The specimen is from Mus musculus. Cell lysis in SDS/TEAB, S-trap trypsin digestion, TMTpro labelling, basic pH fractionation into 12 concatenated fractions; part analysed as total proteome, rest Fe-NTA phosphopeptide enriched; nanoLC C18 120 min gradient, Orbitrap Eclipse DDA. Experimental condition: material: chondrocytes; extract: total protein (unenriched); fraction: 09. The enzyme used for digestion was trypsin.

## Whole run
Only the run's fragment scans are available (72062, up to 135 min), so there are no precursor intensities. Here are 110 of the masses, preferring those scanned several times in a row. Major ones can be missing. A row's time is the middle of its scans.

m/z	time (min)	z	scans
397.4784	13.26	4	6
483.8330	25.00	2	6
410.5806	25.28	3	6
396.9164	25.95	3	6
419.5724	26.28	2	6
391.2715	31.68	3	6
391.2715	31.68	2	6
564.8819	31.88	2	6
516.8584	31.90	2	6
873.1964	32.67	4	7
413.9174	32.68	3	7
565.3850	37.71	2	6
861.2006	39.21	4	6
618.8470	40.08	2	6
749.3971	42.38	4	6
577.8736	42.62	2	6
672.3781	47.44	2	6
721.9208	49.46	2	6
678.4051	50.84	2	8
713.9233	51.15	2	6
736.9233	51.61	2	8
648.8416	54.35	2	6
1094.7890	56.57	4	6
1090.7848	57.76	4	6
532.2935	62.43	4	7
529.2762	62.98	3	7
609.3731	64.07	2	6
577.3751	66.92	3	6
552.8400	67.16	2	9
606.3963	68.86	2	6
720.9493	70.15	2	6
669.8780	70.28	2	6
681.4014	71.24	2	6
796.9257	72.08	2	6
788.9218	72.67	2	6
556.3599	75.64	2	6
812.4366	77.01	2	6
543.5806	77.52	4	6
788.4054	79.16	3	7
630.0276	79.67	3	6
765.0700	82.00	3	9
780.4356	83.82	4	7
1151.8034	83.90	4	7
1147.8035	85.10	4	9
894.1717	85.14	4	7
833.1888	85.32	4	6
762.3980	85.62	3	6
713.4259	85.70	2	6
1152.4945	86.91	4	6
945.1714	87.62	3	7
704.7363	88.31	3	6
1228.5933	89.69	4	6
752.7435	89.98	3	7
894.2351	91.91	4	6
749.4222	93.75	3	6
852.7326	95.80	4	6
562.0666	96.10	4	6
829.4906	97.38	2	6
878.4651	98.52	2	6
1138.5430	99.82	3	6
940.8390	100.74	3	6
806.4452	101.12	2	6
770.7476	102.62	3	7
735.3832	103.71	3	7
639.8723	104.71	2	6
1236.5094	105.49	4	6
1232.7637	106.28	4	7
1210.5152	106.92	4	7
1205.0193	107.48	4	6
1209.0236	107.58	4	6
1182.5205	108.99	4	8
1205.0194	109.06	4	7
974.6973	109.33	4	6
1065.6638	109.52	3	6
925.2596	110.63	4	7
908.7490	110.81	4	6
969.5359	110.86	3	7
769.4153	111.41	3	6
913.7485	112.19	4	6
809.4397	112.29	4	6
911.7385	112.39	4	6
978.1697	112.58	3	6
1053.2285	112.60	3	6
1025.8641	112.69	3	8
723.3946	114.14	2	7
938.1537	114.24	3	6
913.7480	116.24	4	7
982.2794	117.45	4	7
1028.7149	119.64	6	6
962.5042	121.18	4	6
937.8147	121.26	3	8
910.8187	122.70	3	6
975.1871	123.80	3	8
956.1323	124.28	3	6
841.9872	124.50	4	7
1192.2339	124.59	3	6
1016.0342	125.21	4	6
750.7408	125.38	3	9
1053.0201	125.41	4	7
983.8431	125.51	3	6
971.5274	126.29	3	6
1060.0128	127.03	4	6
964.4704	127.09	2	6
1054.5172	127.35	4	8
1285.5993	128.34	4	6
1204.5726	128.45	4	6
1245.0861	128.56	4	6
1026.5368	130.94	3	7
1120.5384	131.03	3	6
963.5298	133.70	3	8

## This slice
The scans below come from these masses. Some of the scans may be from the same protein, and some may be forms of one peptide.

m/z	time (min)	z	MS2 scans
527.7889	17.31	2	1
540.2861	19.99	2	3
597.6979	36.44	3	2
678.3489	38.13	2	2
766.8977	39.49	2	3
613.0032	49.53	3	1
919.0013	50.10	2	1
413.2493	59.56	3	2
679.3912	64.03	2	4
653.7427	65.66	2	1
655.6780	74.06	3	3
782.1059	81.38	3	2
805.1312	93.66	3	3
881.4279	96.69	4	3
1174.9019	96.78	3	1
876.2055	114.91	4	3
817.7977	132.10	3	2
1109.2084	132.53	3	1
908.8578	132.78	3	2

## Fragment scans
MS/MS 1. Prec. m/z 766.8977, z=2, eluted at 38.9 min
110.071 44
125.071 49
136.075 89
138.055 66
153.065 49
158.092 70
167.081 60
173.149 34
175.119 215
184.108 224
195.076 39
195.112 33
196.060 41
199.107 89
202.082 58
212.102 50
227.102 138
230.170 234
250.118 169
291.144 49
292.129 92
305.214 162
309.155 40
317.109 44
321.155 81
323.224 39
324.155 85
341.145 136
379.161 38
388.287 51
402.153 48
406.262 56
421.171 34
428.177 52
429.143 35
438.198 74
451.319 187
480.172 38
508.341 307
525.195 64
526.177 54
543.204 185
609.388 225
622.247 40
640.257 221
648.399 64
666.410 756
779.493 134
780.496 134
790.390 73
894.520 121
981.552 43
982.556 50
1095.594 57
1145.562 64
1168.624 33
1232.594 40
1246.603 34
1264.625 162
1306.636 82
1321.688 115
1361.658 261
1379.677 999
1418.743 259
Peak labels:
- 451.319: y1+ +K[TMTpro]
- 508.341: y2+ +G
- 609.388: y3+ +T
- 666.410: y4+ +G
- 779.493: y5+ +I
- 894.520: y6+ +D
- 981.552: y7+ +S
- 1095.594: y8+ +N
- 1321.688: y10+ +PE
- 1418.743: y11+ +P
- 212.102: b2+ +NP
- 309.155: b3+ +P
- 438.198: b4+ +E
- 648.399: y4-H2O+
- 195.076: b2-NH3+
- 291.144: b3-H2O+
- 292.129: b3-NH3+
- 421.171: b4-NH3+
- 622.247: b6-NH3+
- 184.108: a2+
- 317.109: internal-NSD
- 324.155: internal-PPE
- 341.145: internal-PEN
- 428.177: internal-PENS
- 543.204: internal-PENSD
- 640.257: internal-PPENSD
- 305.214: cleaved tag
- 780.496: y5+ iso1
- 982.556: y7+ iso1
Proposed peptides: {"NPPENSDIGTGK[TMTpro]": "99%"}

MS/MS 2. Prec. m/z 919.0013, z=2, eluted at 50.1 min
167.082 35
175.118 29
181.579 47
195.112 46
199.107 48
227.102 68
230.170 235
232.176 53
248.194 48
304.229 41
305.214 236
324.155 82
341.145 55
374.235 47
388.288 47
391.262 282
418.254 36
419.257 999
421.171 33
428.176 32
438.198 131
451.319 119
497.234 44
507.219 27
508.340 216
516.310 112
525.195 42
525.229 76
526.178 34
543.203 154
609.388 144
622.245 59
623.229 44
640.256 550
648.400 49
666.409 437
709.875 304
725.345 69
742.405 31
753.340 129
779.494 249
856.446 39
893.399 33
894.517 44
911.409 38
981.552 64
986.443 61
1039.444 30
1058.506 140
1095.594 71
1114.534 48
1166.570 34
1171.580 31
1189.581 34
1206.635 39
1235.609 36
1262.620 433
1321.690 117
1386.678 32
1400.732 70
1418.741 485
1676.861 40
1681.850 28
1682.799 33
Against scan 1, this peptide measures about 304.21 Da heavier. Shared peaks include scan 1's y3+, y4+, y5+, y6+, y7+, y8+, y10+ and y11+. Moved by the same mass: that scan's b2+ to 516.310, b4+ to 742.405.
Peak labels:
- 451.319: y1+ +K[TMTpro]
- 508.340: y2+ +G
- 609.388: y3+ +T
- 666.409: y4+ +G
- 779.494: y5+ +I
- 894.517: y6+ +D
- 981.552: y7+ +S
- 1095.594: y8+ +N
- 1321.690: y10+ +PE
- 1418.741: y11+ +P
- 709.875: y11++
- 419.257: b1+ +[TMTpro]-N
- 516.310: b2+ +P
- 742.405: b4+ +PE
- 856.446: b5+ +N
- 1058.506: b7+ +SD
- 1171.580: b8+ +I
- 1386.678: b11+ +GTG
- 648.400: y4-H2O+
- 1206.635: y9-H2O+
- 1400.732: y11-H2O+
- 391.262: a1+
- 195.112: internal-PP
- 199.107: internal-PE-CO
- 227.102: internal-PE
- 324.155: internal-PPE
- 341.145: internal-PEN
- 428.176: internal-PENS
- 438.198: internal-PPEN
- 525.229: internal-PPENS
- 543.203: internal-PENSD
- 640.256: internal-PPENSD
- 305.214: cleaved tag
Proposed peptides: {"[TMTpro]-NPPENSDIGTGK[TMTpro]": "99%"}

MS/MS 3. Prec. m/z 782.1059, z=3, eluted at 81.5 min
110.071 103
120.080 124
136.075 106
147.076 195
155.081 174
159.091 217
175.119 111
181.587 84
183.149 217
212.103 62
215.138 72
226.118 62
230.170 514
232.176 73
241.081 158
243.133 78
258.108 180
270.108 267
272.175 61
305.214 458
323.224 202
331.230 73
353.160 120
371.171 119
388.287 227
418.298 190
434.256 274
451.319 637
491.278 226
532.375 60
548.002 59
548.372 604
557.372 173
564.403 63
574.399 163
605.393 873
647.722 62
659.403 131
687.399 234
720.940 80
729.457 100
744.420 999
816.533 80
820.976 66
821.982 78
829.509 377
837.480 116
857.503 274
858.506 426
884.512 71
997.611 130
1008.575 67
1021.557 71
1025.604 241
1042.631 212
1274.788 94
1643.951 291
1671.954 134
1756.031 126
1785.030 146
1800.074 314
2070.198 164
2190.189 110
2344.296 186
Peak labels:
- 451.319: y1+ +K[TMTpro]
- 548.372: y2+ +P
- 605.393: y3+ +G
- 434.256: b1+ +[TMTpro]-E
- 491.278: b2+ +G
- 687.399: b4+ +PV
- 744.420: b5+ +G
- 857.503: b6+ +I
- 659.403: a4+
- 829.509: a6+
- 226.118: internal-AGP
- 258.108: internal-GEA
- 270.108: internal-PGD
- 305.214: cleaved tag
- 858.506: b6+ iso1
Proposed peptides: {"[TMTpro]-EGPVGIPGDSGEAGPIGPK[TMTpro] with an M+2 precursor": "90%"}

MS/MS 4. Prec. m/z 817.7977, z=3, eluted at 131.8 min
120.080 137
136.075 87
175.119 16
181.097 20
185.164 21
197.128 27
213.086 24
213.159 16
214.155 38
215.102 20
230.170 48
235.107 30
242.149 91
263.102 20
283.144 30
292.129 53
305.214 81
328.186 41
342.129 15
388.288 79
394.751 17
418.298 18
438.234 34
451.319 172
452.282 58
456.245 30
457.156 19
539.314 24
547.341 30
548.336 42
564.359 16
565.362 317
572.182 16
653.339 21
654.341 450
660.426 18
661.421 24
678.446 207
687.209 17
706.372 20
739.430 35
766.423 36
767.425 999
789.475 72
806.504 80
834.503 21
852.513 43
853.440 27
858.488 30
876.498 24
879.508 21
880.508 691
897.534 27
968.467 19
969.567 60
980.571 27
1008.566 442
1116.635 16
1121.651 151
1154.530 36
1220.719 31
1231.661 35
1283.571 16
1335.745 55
Peak labels:
- 451.319: y1+ +K[TMTpro]
- 565.362: y2+ +N
- 678.446: y3+ +L
- 806.504: y4+ +Q
- 969.567: y5+ +Y
- 1116.635: y6+ +F
- 1231.661: y7+ +D
- 452.282: b1+ +[TMTpro]-F
- 539.314: b2+ +S
- 654.341: b3+ +D
- 767.425: b4+ +L
- 880.508: b5+ +I
- 1008.566: b6+ +Q
- 1121.651: b7+ +L
- 1220.719: b8+ +V
- 1335.745: b9+ +D
- 548.336: y2-NH3+
- 661.421: y3-NH3+
- 789.475: y4-NH3+
- 739.430: a4+
- 852.513: a5+
- 980.571: a6+
- 185.164: internal-LV-CO
- 213.159: internal-LV
- 214.155: internal-IQ-CO
- 215.102: internal-VD
- 235.107: internal-DF-CO
- 242.149: internal-IQ
- 263.102: internal-DF
- 292.129: internal-YQ
- 328.186: internal-LVD
- 456.245: internal-QLVD
- 120.080: F immonium
- 136.075: Y immonium
- 305.214: cleaved tag
Proposed peptides: {"[TMTpro]-FSDLIQLVDFYQLNK[TMTpro]": "99%"}
Probable co-eluting peptide: [TMTpro]-IEIESFFEGEDFSETLTR (3+, m/z 818.41): y1+ 175.119, b2+ 547.341, b3+ 660.426, y6+ 706.372, y7+ 853.440, b5+ 876.498, y8+ 968.467, y10+ 1154.530, y11+ 1283.571

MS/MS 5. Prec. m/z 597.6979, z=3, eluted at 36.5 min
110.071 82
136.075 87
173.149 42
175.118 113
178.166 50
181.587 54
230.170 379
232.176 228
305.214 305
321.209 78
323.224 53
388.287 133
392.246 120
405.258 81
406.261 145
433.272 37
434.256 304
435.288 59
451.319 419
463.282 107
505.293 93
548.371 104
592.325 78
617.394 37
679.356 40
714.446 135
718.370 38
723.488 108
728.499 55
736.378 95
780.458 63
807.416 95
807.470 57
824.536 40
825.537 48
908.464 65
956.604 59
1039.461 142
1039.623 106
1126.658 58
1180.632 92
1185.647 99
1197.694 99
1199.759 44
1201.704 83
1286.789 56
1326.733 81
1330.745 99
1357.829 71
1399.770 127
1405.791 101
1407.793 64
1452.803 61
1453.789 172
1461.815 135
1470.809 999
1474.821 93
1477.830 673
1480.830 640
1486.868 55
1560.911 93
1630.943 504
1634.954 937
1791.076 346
Peak labels:
- 451.319: y1+ +K[TMTpro]
- 1199.759: y6+
- 1286.789: y7+ +S
- 1357.829: y8+ +A
- 434.256: b1+ +[TMTpro]-E
- 505.293: b2+ +A
- 592.325: b3+ +S
- 679.356: b4+ +S
- 736.378: b5+ +G
- 807.416: b6+ +A
- 908.464: b7+ +T
- 718.370: b5-H2O+
- 406.261: a1+
- 1791.076: p+
- 305.214: cleaved tag
Proposed peptides: {"[TMTpro]-EASSGATK[TMTpro]K[TMTpro]": "99%"}

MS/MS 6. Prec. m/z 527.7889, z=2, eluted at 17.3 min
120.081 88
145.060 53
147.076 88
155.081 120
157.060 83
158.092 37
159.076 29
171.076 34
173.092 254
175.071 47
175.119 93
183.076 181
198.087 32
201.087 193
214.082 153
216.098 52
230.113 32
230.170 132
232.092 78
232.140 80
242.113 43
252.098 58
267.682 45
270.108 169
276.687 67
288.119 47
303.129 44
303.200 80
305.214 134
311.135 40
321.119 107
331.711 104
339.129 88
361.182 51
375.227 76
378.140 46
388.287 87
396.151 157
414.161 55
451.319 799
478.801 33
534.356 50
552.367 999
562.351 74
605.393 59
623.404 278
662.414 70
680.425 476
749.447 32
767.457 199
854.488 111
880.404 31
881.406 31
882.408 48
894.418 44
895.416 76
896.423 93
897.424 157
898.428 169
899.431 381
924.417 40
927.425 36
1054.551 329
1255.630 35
Peak labels:
- 451.319: y1+ +K[TMTpro]
- 552.367: y2+ +T
- 623.404: y3+ +A
- 680.425: y4+ +G
- 767.457: y5+ +S
- 854.488: y6+ +S
- 201.087: b2+ +EA
- 288.119: b3+ +S
- 534.356: y2-H2O+
- 605.393: y3-H2O+
- 662.414: y4-H2O+
- 331.711: y4-H2O++
- 749.447: y5-H2O+
- 375.227: y5-H2O++
- 183.076: b2-H2O+
- 270.108: b3-H2O+
- 414.161: b5-H2O+
- 173.092: a2+
- 145.060: internal-SG
- 147.076: internal-SS-CO
- 157.060: internal-SS-H2O
- 159.076: internal-AS
- 175.071: internal-SS
- 198.087: internal-SGA-H2O
- 214.082: internal-SSG-H2O
- 216.098: internal-SGA
- 230.113: internal-GAT
- 232.092: internal-SSG
- 303.129: internal-ASSG
- 305.214: cleaved tag
Proposed peptides: {"EASSGATK[TMTpro]": "99%"}

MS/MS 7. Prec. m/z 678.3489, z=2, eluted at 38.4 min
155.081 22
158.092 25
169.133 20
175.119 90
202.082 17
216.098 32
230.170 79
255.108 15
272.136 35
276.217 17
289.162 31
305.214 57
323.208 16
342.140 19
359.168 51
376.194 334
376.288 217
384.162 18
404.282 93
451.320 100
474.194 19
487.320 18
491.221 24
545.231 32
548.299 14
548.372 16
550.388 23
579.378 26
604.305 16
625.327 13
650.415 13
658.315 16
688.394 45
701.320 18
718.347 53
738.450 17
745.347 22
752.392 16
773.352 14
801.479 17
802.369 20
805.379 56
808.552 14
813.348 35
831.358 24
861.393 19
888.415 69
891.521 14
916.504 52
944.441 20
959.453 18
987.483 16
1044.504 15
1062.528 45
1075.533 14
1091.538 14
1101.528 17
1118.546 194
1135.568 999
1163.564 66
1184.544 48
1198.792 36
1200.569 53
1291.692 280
Peak labels:
- 175.119: y1+ +R
- 289.162: y2+ +N
- 376.194: y3+ +S
- 491.221: y4+ +D
- 604.305: y5+ +L
- 718.347: y6+ +N
- 805.379: y7+ +S
- 404.282: b1+ +[TMTpro]-V
- 752.392: b4+ +M[Oxidation]SN
- 158.092: y1-NH3+
- 272.136: y2-NH3+
- 359.168: y3-NH3+
- 474.194: y4-NH3+
- 701.320: y6-NH3+
- 888.415: y8-CH4SO+
- 487.320: b2-CH4SO+
- 688.394: b4-CH4SO+
- 801.479: b5-CH4SO+
- 916.504: b6-CH4SO+
- 1163.564: b8-H2O+
- 376.288: a1+
- 305.214: cleaved tag
Proposed peptides: {"[TMTpro]-VM[Oxidation]SNLDSNR": "99%"}

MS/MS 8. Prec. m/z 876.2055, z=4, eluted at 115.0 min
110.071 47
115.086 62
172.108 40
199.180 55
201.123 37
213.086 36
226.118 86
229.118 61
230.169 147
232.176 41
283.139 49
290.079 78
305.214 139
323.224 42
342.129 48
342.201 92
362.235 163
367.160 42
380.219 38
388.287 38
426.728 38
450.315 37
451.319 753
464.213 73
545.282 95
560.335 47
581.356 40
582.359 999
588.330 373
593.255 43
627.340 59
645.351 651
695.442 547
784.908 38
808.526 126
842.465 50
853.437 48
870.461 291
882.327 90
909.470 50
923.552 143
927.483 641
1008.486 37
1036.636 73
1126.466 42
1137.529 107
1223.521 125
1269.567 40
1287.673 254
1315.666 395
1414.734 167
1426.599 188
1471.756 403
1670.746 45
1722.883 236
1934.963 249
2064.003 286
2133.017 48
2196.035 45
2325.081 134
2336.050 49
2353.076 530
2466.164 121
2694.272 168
Peak labels:
- 451.319: y1+ +K[TMTpro]
- 582.359: y2+ +M
- 695.442: y3+ +I
- 808.526: y4+ +I
- 923.552: y5+ +D
- 1036.636: y6+ +L
- 362.235: b1+ +[TMTpro]-G
- 588.330: b3+ +PE
- 645.351: b4+ +G
- 870.461: b6+ +PQ
- 927.483: b7+ +G
- 1315.666: b11+
- 1414.734: b12+ +V
- 1471.756: b13+ +G
- 784.908: b14++ +P
- 1722.883: b16+ +PG
- 1934.963: b18+ +PD
- 2064.003: b19+ +E
- 2353.076: b21+ +C[Carbamidomethyl]E
- 2466.164: b22+ +I
- 2694.272: b24+ +LD
- 627.340: b4-H2O+
- 853.437: b6-NH3+
- 909.470: b7-H2O+
- 2336.050: b21-NH3+
- 560.335: a3+
- 842.465: a6+
- 1287.673: a11+
- 2325.081: a21+
- 201.123: internal-LD-CO
- 213.086: internal-PD
- 226.118: internal-PQ
- 229.118: internal-LD
- 283.139: internal-GPQ
- 290.079: internal-EC[Carbamidomethyl]
- 342.129: internal-PDE
- 342.201: internal-ILD
- 367.160: internal-PGPD
- 464.213: internal-PPGPD
- 545.282: internal-PPGHVG
- 593.255: internal-PPGPDE
- 110.071: H immonium
- 305.214: cleaved tag
Proposed peptides: {"[TMTpro]-GPEGPQGPPGHVGPPGPDEC[Carbamidomethyl]EILDIIMK[TMTpro]": "99%"}

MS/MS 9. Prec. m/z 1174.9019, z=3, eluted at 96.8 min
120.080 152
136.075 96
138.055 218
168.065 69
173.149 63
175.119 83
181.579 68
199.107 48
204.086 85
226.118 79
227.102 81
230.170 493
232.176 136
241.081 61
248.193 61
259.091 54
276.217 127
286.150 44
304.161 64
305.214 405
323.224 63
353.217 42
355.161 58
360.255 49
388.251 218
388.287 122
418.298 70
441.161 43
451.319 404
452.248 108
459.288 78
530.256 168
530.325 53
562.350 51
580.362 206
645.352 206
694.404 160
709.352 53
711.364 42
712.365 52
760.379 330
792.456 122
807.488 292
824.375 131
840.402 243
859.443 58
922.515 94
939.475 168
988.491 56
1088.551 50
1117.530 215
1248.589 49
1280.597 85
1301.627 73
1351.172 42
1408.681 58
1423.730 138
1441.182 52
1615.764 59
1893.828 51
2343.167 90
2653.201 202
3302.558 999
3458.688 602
Peak labels:
- 451.319: y1+ +K[TMTpro]
- 580.362: y2+ +E
- 694.404: y3+ +N
- 807.488: y4+ +L
- 922.515: y5+ +D
- 1423.730: y9+
- 712.365: y9++
- 452.248: b1+ +[TMTpro]-M[Oxidation]
- 709.352: b4+ +AAD
- 824.375: b5+ +D
- 562.350: y2-H2O+
- 459.288: b2-CH4SO+
- 530.325: b3-CH4SO+
- 645.352: b4-CH4SO+
- 760.379: b5-CH4SO+
- 859.443: b6-CH4SO+
- 988.491: b7-CH4SO+
- 1117.530: b8-CH4SO+
- 1280.597: b9-CH4SO+
- 120.080: F immonium
- 136.075: Y immonium
- 305.214: cleaved tag
Proposed peptides: {"[TMTpro]-M[Oxidation]AADDVEEYMIERPEPEFQDLNEK[TMTpro]": "90%"}

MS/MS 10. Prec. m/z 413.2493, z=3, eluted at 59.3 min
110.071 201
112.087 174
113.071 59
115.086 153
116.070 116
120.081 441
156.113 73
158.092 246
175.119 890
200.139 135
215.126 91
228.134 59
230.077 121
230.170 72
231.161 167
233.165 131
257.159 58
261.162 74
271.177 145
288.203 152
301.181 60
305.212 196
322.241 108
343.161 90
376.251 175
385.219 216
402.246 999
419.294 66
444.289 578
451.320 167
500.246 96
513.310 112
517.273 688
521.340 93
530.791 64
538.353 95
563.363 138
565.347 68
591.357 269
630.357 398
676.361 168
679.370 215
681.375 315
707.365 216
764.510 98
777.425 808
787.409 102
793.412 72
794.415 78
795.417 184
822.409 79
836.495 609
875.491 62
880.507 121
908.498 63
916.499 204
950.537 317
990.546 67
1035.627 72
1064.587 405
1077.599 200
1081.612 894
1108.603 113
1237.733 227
Peak labels:
- 175.119: y1+ +R
- 288.203: y2+ +L
- 402.246: y3+ +N
- 517.273: y4+ +D
- 630.357: y5+ +I
- 777.425: y6+ +F
- 231.161: b1++ +[TMTpro]-R
- 836.495: b4+ +FID
- 950.537: b5+ +N
- 158.092: y1-NH3+
- 271.177: y2-NH3+
- 385.219: y3-NH3+
- 500.246: y4-NH3+
- 591.357: b2-NH3+
- 1237.733: p+
- 200.139: internal-NL-CO
- 228.134: internal-NL
- 230.077: internal-DN
- 233.165: internal-FI-CO
- 261.162: internal-FI
- 343.161: internal-IDN
- 112.087: R-NH3 immonium
- 120.081: F immonium
- 305.212: cleaved tag
Proposed peptides: {"[TMTpro]-RFIDNLR": "99%"}

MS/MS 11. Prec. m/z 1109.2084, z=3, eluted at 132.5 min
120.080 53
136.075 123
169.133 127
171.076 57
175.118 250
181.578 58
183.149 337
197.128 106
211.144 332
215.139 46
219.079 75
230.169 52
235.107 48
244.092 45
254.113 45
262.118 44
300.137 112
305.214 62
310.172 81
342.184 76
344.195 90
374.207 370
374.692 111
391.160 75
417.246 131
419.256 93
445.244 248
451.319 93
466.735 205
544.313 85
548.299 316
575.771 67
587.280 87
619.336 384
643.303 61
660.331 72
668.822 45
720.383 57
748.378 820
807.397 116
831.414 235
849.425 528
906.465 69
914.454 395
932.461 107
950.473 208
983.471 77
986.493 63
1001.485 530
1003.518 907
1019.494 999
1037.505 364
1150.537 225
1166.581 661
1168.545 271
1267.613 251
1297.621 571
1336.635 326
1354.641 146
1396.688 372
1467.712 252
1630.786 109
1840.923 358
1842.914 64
Peak labels:
- 175.118: y1+ +R
- 417.246: y3+ +LE
- 660.331: y5+ +NE
- 807.397: y6+ +F
- 906.465: y7+ +V
- 1003.518: y8+ +P
- 1166.581: y9+ +Y
- 1297.621: y10+ +M
- 1396.688: y11+ +V
- 1630.786: y13+ +YA
- 1840.923: y15+ +PL
- 986.493: y16++ +M
- 419.256: b1+ +[TMTpro]-N
- 548.299: b2+ +E
- 619.336: b3+ +A
- 748.378: b4+ +E
- 849.425: b5+ +T
- 950.473: b6+ +T
- 1037.505: b7+ +S
- 1168.545: b8+ +M
- 1267.613: b9+ +V
- 1354.641: b10+ +S
- 643.303: y5-NH3+
- 831.414: b5-H2O+
- 932.461: b6-H2O+
- 1019.494: b7-H2O+
- 1150.537: b8-H2O+
- 1336.635: b10-H2O+
- 720.383: a4+
- 169.133: internal-PV-CO
- 183.149: internal-PL-CO
- 197.128: internal-PV
- 211.144: internal-PL
- 219.079: internal-SM
- 235.107: internal-YA
- 244.092: internal-NE
- 262.118: internal-FN
- 342.184: internal-MPL
- 344.195: internal-PVF
- 374.207: internal-PLY
- 391.160: internal-FNE
- 445.244: internal-PLYA
- 544.313: internal-PLYAV
- 587.280: internal-PVFNE
- 120.080: F immonium
- 136.075: Y immonium
- 305.214: cleaved tag
Proposed peptides: {"[TMTpro]-NEAETTSMVSMPLYAVMYPVFNELER": "99%"}

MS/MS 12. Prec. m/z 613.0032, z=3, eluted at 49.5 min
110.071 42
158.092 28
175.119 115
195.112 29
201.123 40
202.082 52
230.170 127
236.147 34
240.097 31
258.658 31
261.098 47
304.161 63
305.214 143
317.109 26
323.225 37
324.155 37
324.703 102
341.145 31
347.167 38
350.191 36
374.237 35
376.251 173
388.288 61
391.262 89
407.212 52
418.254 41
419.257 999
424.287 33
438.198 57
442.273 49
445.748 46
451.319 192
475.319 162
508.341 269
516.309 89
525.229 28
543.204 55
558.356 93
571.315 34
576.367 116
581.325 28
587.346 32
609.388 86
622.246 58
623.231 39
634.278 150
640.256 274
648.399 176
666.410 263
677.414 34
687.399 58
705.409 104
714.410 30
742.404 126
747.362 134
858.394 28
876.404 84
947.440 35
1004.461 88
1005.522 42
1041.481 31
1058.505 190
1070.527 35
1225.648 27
The same neutral mass as scan 2, at another charge. Recurring here: that scan's b1+, b2+, b4+, b7+, y1+, y2+, y3+ and y4+.
Peak labels:
- 451.319: y1+ +K[TMTpro]
- 508.341: y2+ +G
- 609.388: y3+ +T
- 666.410: y4+ +G
- 419.257: b1+ +[TMTpro]-N
- 516.309: b2+ +P
- 742.404: b4+ +PE
- 1058.505: b7+ +NSD
- 648.399: y4-H2O+
- 324.703: y4-H2O++
- 1041.481: b7-NH3+
- 391.262: a1+
- 714.410: a4+
- 195.112: internal-PP
- 202.082: internal-NS
- 317.109: internal-NSD
- 324.155: internal-PPE
- 341.145: internal-PEN
- 438.198: internal-PPEN
- 525.229: internal-PPENS
- 543.204: internal-PENSD
- 640.256: internal-PPENSD
- 305.214: cleaved tag
Proposed peptides: {"[TMTpro]-NPPENSDIGTGK[TMTpro]": "99%"}
Probable co-eluting peptide: [TMTpro]-AVTEQGAELSNEER (3+, m/z 612.98): y1+ 175.119, y2+ 304.161, b2+ 475.319, b3+ 576.367, y5+ 634.278, b4+ 705.409, y6+ 747.362, y7+ 876.404, y8+ 947.440, y9+ 1004.461

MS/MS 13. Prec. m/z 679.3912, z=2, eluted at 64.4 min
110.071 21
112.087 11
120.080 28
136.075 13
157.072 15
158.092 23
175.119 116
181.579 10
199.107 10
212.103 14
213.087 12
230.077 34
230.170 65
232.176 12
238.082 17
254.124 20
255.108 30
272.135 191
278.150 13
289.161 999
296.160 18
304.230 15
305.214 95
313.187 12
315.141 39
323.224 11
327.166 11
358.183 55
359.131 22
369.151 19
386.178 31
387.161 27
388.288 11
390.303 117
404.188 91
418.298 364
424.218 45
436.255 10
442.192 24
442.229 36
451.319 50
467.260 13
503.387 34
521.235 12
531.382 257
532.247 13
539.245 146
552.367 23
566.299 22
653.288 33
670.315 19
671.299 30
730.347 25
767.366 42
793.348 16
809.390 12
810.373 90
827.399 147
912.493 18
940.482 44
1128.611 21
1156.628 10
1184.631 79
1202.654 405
Peak labels:
- 175.119: y1+ +R
- 289.161: y2+ +N
- 404.188: y3+ +N[Deamidated]
- 532.247: y4+ +Q
- 730.347: y6+ +PT
- 827.399: y7+ +P
- 940.482: y8+ +L
- 418.298: b1+ +[TMTpro]-L
- 531.382: b2+ +L
- 158.092: y1-NH3+
- 272.135: y2-NH3+
- 386.178: y3-H2O+
- 387.161: y3-NH3+
- 809.390: y7-H2O+
- 810.373: y7-NH3+
- 390.303: a1+
- 503.387: a2+
- 199.107: internal-PT
- 230.077: internal-N[Deamidated]N
- 278.150: internal-PPT-H2O
- 296.160: internal-PPT
- 327.166: internal-PTQ
- 424.218: internal-PPTQ
- 442.192: internal-PTQN[Deamidated]
- 539.245: internal-PPTQN[Deamidated]
- 653.288: internal-PPTQN[Deamidated]N
- 112.087: R-NH3 immonium
- 305.214: cleaved tag
Proposed peptides: {"[TMTpro]-LLPPTQN[Deamidated]NR": "99%"}

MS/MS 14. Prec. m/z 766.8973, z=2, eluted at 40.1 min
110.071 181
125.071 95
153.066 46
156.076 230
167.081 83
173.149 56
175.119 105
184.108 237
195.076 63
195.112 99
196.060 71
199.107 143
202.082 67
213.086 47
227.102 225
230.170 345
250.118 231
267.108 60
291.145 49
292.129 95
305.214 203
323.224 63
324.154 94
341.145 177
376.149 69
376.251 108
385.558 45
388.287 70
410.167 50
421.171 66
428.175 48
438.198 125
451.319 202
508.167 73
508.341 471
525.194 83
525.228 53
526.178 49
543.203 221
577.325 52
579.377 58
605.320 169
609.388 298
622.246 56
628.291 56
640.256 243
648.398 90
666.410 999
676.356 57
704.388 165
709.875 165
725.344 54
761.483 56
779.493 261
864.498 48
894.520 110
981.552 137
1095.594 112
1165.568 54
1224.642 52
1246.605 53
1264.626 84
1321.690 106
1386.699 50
The same precursor as scan 1. Recurring here: scan 1's y2+, y3+, y4+, y5+, y6+, y7+, y8+ and y10+.
Peak labels:
- 451.319: y1+ +K[TMTpro]
- 508.341: y2+ +G
- 609.388: y3+ +T
- 666.410: y4+ +G
- 779.493: y5+ +I
- 894.520: y6+ +D
- 981.552: y7+ +S
- 1095.594: y8+ +N
- 1224.642: y9+ +E
- 1321.690: y10+ +P
- 709.875: y11++ +P
- 438.198: b4+
- 648.398: y4-H2O+
- 761.483: y5-H2O+
- 195.076: b2-NH3+
- 291.145: b3-H2O+
- 292.129: b3-NH3+
- 421.171: b4-NH3+
- 622.246: b6-NH3+
- 184.108: a2+
- 195.112: internal-PP
- 199.107: internal-PE-CO
- 202.082: internal-NS
- 227.102: internal-PE
- 324.154: internal-PPE
- 341.145: internal-PEN
- 428.175: internal-PENS
- 525.228: internal-PPENS
- 543.203: internal-PENSD
- 640.256: internal-PPENSD
- 305.214: cleaved tag
Proposed peptides: {"NPPENSDIGTGK[TMTpro]": "99%"}

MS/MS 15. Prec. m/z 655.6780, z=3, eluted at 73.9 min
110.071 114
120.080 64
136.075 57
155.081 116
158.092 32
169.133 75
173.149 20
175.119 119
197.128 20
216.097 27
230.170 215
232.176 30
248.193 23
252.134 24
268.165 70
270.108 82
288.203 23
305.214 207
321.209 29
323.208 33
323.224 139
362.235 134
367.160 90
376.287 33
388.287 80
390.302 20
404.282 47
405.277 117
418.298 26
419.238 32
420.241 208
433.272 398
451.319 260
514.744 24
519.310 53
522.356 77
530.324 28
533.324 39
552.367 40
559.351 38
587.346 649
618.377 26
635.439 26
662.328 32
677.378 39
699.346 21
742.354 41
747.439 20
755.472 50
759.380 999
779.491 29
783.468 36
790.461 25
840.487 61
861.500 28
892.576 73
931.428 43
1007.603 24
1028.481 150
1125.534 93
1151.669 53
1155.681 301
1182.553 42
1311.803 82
Peak labels:
- 175.119: y1+ +R
- 662.328: y6+
- 759.380: y7+ +P
- 931.428: y9+ +GD
- 1028.481: y10+ +P
- 514.744: y10++
- 1125.534: y11+ +P
- 1182.553: y12+ +G
- 362.235: b1+ +[TMTpro]-G
- 433.272: b2+ +A
- 530.324: b3+ +P
- 587.346: b4+ +G
- 783.468: b6+ +PV
- 840.487: b7+ +G
- 158.092: y1-NH3+
- 742.354: y7-NH3+
- 405.277: a2+
- 559.351: a4+
- 755.472: a6+
- 155.081: internal-PG
- 169.133: internal-PV-CO
- 197.128: internal-PV
- 252.134: internal-PGP
- 268.165: internal-PGL
- 270.108: internal-PGD
- 367.160: internal-PPGD
- 305.214: cleaved tag
Proposed peptides: {"[TMTpro]-GAPGPVGPPGDPGLMGER": "99%"}

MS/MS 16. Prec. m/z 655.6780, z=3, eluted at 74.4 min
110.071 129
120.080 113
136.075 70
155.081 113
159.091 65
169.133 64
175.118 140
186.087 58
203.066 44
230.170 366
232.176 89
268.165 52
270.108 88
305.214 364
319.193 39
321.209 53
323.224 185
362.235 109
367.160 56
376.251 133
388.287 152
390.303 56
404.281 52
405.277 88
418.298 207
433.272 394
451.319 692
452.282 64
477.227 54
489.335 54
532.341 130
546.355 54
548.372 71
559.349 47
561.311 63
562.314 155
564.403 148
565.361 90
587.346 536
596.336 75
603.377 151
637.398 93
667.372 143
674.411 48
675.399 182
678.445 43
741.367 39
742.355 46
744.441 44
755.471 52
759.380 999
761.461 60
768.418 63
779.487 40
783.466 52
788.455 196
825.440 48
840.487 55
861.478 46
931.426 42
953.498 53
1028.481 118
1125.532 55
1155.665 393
Same precursor as scan 15 and at about the same time. Shared peaks include that scan's b4+, b6+, b7+, y1+, y7+, y9+, y10+ and y11+.
Peak labels:
- 175.118: y1+ +R
- 759.380: y7+
- 931.426: y9+ +GD
- 1028.481: y10+ +P
- 1125.532: y11+ +P
- 362.235: b1+ +[TMTpro]-G
- 433.272: b2+ +A
- 587.346: b4+ +PG
- 783.466: b6+ +PV
- 840.487: b7+ +G
- 741.367: y7-H2O+
- 742.355: y7-NH3+
- 405.277: a2+
- 559.349: a4+
- 755.471: a6+
- 268.165: internal-PGL
- 270.108: internal-PGD
- 367.160: internal-PPGD
- 305.214: cleaved tag
Proposed peptides: {"[TMTpro]-GAPGPVGPPGDPGLMGER": "99%"}

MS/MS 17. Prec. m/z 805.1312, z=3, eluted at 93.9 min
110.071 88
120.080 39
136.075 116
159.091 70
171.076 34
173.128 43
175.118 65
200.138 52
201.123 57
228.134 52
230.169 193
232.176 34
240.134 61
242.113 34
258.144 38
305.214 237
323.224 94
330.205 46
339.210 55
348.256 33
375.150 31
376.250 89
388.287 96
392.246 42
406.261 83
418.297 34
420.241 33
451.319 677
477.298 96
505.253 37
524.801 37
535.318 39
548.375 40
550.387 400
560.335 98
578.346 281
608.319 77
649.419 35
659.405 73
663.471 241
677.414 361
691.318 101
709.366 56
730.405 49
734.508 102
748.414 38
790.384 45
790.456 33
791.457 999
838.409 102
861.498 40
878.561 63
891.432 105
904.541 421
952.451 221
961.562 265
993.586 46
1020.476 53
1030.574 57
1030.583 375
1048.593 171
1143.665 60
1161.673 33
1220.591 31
Peak labels:
- 451.319: y1+ +K[TMTpro]
- 550.387: y2+ +V
- 663.471: y3+ +L
- 734.508: y4+ +A
- 878.561: y6+ +GS
- 993.586: y7+ +D
- 376.250: b1+ +[TMTpro]-A
- 477.298: b2+ +T
- 578.346: b3+ +T
- 677.414: b4+ +V
- 791.457: b5+ +N
- 904.541: b6+ +I
- 961.562: b7+ +G
- 1048.593: b8+ +S
- 1161.673: b9+ +I
- 560.335: b3-H2O+
- 659.405: b4-H2O+
- 1030.583: b8-H2O+
- 1143.665: b9-H2O+
- 348.256: a1+
- 649.419: a4+
- 173.128: internal-TV-CO
- 200.138: internal-NI-CO
- 201.123: internal-TV
- 228.134: internal-NI
- 240.134: internal-IGS-H2O
- 258.144: internal-IGS
- 375.150: internal-STAD
- 305.214: cleaved tag
Proposed peptides: {"[TMTpro]-ATTVNIGSISTADGSALVK[TMTpro]": "99%"}

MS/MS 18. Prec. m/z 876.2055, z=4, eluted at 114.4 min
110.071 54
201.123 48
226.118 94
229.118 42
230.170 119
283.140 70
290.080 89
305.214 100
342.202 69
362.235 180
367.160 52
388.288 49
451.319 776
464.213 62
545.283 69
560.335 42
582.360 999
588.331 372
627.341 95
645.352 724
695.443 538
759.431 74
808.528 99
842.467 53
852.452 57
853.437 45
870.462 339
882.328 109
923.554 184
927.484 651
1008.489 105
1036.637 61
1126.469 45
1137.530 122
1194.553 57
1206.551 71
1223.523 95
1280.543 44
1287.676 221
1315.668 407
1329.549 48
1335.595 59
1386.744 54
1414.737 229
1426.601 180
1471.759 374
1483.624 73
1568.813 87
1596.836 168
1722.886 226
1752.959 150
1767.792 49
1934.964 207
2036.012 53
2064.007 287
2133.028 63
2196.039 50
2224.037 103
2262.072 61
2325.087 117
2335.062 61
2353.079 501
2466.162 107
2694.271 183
Same precursor as scan 8. The peaks in common include that scan's b22+, b24+, y1+, y2+, y3+, y4+, y5+ and y6+.
Peak labels:
- 451.319: y1+ +K[TMTpro]
- 582.360: y2+ +M
- 695.443: y3+ +I
- 808.528: y4+ +I
- 923.554: y5+ +D
- 1036.637: y6+ +L
- 362.235: b1+ +[TMTpro]-G
- 588.331: b3+ +PE
- 645.352: b4+ +G
- 870.462: b6+ +PQ
- 927.484: b7+ +G
- 1315.668: b11+
- 1414.737: b12+ +V
- 1471.759: b13+ +G
- 1568.813: b14+ +P
- 1722.886: b16+ +PG
- 1934.964: b18+ +PD
- 2064.007: b19+ +E
- 2224.037: b20+ +C[Carbamidomethyl]
- 2353.079: b21+ +E
- 2466.162: b22+ +I
- 2694.271: b24+ +LD
- 627.341: b4-H2O+
- 852.452: b6-H2O+
- 853.437: b6-NH3+
- 2335.062: b21-H2O+
- 560.335: a3+
- 842.467: a6+
- 1287.676: a11+
- 1386.744: a12+
- 2036.012: a19+
- 2196.039: a20+
- 2325.087: a21+
- 201.123: internal-LD-CO
- 226.118: internal-PQ
- 229.118: internal-LD
- 283.140: internal-GPQ
- 290.080: internal-EC[Carbamidomethyl]
- 342.202: internal-ILD
- 367.160: internal-PGPD
- 464.213: internal-PPGPD
- 545.283: internal-PPGHVG
- 110.071: H immonium
- 305.214: cleaved tag
Proposed peptides: {"[TMTpro]-GPEGPQGPPGHVGPPGPDEC[Carbamidomethyl]EILDIIMK[TMTpro]": "99%"}

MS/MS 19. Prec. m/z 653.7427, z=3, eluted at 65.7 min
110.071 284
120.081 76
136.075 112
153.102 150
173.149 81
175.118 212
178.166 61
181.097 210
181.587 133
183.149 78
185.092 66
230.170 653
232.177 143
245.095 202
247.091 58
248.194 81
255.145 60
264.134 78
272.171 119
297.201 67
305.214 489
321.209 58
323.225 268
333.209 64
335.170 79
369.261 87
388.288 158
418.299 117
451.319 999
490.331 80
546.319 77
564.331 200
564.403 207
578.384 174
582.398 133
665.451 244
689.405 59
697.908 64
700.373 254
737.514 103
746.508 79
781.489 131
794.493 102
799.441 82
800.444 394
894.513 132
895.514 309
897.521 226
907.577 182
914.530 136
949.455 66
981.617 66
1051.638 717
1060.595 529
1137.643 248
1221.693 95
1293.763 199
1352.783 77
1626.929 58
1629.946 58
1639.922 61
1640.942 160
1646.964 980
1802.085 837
Peak labels:
- 451.319: y1+ +K[TMTpro]
- 564.403: y2+ +L
- 665.451: y3+ +T
- 794.493: y4+ +E
- 907.577: y5+ +I
- 1221.693: y8+ +AQD
- 737.514: b1+ +[TMTpro]-K[TMTpro]
- 369.261: b1++
- 1051.638: b4+ +AQD
- 1293.763: b6+ +IE
- 697.908: b7++ +T
- 305.214: cleaved tag
Proposed peptides: {"[TMTpro]-K[TMTpro]AQDIETLK[TMTpro] with an M+1 precursor": "99%"}

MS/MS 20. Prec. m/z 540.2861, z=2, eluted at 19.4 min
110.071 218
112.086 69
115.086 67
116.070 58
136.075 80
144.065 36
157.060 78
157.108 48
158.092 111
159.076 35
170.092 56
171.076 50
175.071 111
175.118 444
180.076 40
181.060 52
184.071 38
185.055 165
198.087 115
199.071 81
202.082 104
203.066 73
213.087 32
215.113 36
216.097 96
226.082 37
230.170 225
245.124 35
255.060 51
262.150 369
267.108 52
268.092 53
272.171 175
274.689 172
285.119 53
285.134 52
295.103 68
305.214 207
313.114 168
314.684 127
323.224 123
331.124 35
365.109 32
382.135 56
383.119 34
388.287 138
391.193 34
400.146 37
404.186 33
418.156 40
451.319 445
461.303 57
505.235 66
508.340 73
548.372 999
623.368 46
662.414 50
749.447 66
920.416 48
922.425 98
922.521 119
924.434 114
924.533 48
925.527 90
Peak labels:
- 451.319: y1+ +K[TMTpro]
- 548.372: y2+ +P
- 662.414: y3+ +N
- 749.447: y4+ +S
- 203.066: b2+ +DS
- 331.124: b3+ +Q
- 418.156: b4+ +S
- 185.055: b2-H2O+
- 313.114: b3-H2O+
- 400.146: b4-H2O+
- 175.071: a2+
- 305.214: cleaved tag
Proposed peptides: {"DSQSNPK[TMTpro]": "98%"}

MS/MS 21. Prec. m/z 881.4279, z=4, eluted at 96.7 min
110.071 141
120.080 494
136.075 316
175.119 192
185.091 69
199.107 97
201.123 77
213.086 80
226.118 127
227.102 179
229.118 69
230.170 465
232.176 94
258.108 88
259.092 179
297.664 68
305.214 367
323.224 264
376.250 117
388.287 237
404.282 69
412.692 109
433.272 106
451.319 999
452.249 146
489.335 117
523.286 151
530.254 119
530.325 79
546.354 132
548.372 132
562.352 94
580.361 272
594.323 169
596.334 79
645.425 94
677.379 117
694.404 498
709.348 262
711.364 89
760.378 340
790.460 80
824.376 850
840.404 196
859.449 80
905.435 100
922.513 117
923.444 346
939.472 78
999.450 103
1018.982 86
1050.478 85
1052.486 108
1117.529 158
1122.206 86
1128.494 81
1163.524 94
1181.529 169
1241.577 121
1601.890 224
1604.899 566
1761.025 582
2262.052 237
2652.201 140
Same neutral mass as scan 9, in a different charge state and at about the same time. Shared peaks include that scan's b1+, b4+, b5+, y1+, y2+, y3+ and y5+.
Peak labels:
- 451.319: y1+ +K[TMTpro]
- 580.361: y2+ +E
- 694.404: y3+ +N
- 922.513: y5+ +DL
- 452.249: b1+ +[TMTpro]-M[Oxidation]
- 523.286: b2+ +A
- 594.323: b3+ +A
- 709.348: b4+ +D
- 824.376: b5+ +D
- 923.444: b6+ +V
- 1052.486: b7+ +E
- 1181.529: b8+ +E
- 1050.478: b15++
- 1163.524: b17++ +PE
- 562.352: y2-H2O+
- 677.379: y3-NH3+
- 790.460: y4-NH3+
- 530.325: b3-CH4SO+
- 760.378: b5-CH4SO+
- 859.449: b6-CH4SO+
- 905.435: b6-H2O+
- 1117.529: b8-CH4SO+
- 2262.052: b17-CH4SO+
- 2652.201: b20-CH4SO+
- 199.107: internal-PE-CO
- 201.123: internal-VE-CO
- 227.102: internal-PE
- 229.118: internal-VE
- 258.108: internal-AAD
- 259.092: internal-EE
- 120.080: F immonium
- 136.075: Y immonium
- 305.214: cleaved tag
Proposed peptides: {"[TMTpro]-M[Oxidation]AADDVEEYMIERPEPEFQDLNEK[TMTpro]": "99%"}

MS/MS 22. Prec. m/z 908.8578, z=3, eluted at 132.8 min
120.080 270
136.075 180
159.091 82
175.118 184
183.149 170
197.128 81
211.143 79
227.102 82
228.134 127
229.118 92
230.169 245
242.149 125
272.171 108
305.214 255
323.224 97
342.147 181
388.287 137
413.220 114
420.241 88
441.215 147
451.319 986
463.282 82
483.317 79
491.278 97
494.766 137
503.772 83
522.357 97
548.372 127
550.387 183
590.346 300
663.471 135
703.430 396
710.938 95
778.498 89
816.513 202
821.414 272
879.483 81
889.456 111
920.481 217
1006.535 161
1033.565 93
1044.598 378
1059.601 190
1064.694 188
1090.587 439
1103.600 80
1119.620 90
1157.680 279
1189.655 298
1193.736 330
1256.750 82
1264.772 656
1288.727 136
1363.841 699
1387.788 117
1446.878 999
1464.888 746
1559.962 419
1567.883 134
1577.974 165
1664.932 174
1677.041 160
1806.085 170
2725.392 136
Peak labels:
- 451.319: y1+ +K[TMTpro]
- 550.387: y2+ +V
- 663.471: y3+ +L
- 778.498: y4+ +D
- 1567.883: y11+
- 420.241: b1+ +[TMTpro]-D
- 491.278: b2+ +A
- 590.346: b3+ +V
- 703.430: b4+ +L
- 816.513: b5+ +L
- 1044.598: b7+ +NN
- 1157.680: b8+ +I
- 1256.750: b9+ +V
- 1059.601: y16-NH3++
- 463.282: a2+
- 120.080: F immonium
- 305.214: cleaved tag
Proposed peptides: {"[TMTpro]-DAVLLNNIVQNFGMLDLVK[TMTpro]": "99%"}
Probable co-eluting peptide: [TMTpro]-K[TMTpro]EVVEAVTIVETPPM[Oxidation]VVVGIVGYVETPR (4+, m/z 909.52): y1+ 175.118, y2+ 272.171, y7+ 821.414, y8+ 920.481, y9+ 1033.565, b4+ 1064.694, y10+ 1090.587, y11+ 1189.655, b5+ 1193.736, b6+ 1264.772, y12+ 1288.727, b7+ 1363.841, y13+ 1387.788, b8+ 1464.888, b9+ 1577.974, b10+ 1677.041, b11+ 1806.085

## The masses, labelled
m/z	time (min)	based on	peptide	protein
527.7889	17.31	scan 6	EASSGATK[TMTpro]	Col6a1
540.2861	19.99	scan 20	DSQSNPK[TMTpro]	Grb10
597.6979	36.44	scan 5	[TMTpro]-EASSGATK[TMTpro]K[TMTpro]	Col6a1
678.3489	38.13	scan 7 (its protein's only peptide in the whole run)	[TMTpro]-VM[Oxidation]SNLDSNR	S100a4 (rests on one peptide)
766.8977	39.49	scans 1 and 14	NPPENSDIGTGK[TMTpro]	Eif5
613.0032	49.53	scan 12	[TMTpro]-NPPENSDIGTGK[TMTpro]	Eif5
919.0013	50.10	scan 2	[TMTpro]-NPPENSDIGTGK[TMTpro]	Eif5
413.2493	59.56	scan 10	[TMTpro]-RFIDNLR	Col6a1
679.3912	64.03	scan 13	[TMTpro]-LLPPTQN[Deamidated]NR	Col6a1
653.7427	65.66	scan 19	[TMTpro]-K[TMTpro]AQDIETLK[TMTpro] with an M+1 precursor	Supt6h
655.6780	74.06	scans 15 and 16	[TMTpro]-GAPGPVGPPGDPGLMGER	Col6a1
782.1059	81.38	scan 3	[TMTpro]-EGPVGIPGDSGEAGPIGPK[TMTpro] with an M+2 precursor	Col6a1
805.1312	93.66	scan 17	[TMTpro]-ATTVNIGSISTADGSALVK[TMTpro]	Exosc8
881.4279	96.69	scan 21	[TMTpro]-M[Oxidation]AADDVEEYMIERPEPEFQDLNEK[TMTpro]	Pdcd10
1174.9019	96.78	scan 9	[TMTpro]-M[Oxidation]AADDVEEYMIERPEPEFQDLNEK[TMTpro]	Pdcd10
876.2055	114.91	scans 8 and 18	[TMTpro]-GPEGPQGPPGHVGPPGPDEC[Carbamidomethyl]EILDIIMK[TMTpro]	Col6a1
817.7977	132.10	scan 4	[TMTpro]-FSDLIQLVDFYQLNK[TMTpro]	Grb10
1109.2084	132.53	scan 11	[TMTpro]-NEAETTSMVSMPLYAVMYPVFNELER	Pdcd10
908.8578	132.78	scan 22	[TMTpro]-DAVLLNNIVQNFGMLDLVK[TMTpro]	Gmeb2

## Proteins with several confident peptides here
- Scans 3, 5, 6, 8, 10, 13, 15, 16 and 18: 7 peptides of Collagen alpha-1(VI) chain (Col6a1, Q04857). These scans cover residues 67-73, 456-474, 490-507, 574-601, 713-721 and 926-934 of its 1025 residues.
- Scans 4 and 20: 2 peptides of Growth factor receptor-bound protein 10 (Grb10, Q60760). These scans cover residues 548-554 and 591-605 of its 621 residues.
- Scans 9, 11 and 21: 2 peptides of Programmed cell death protein 10 (Pdcd10, Q8VE70). These scans cover residues 10-35 and 83-106 of its 212 residues.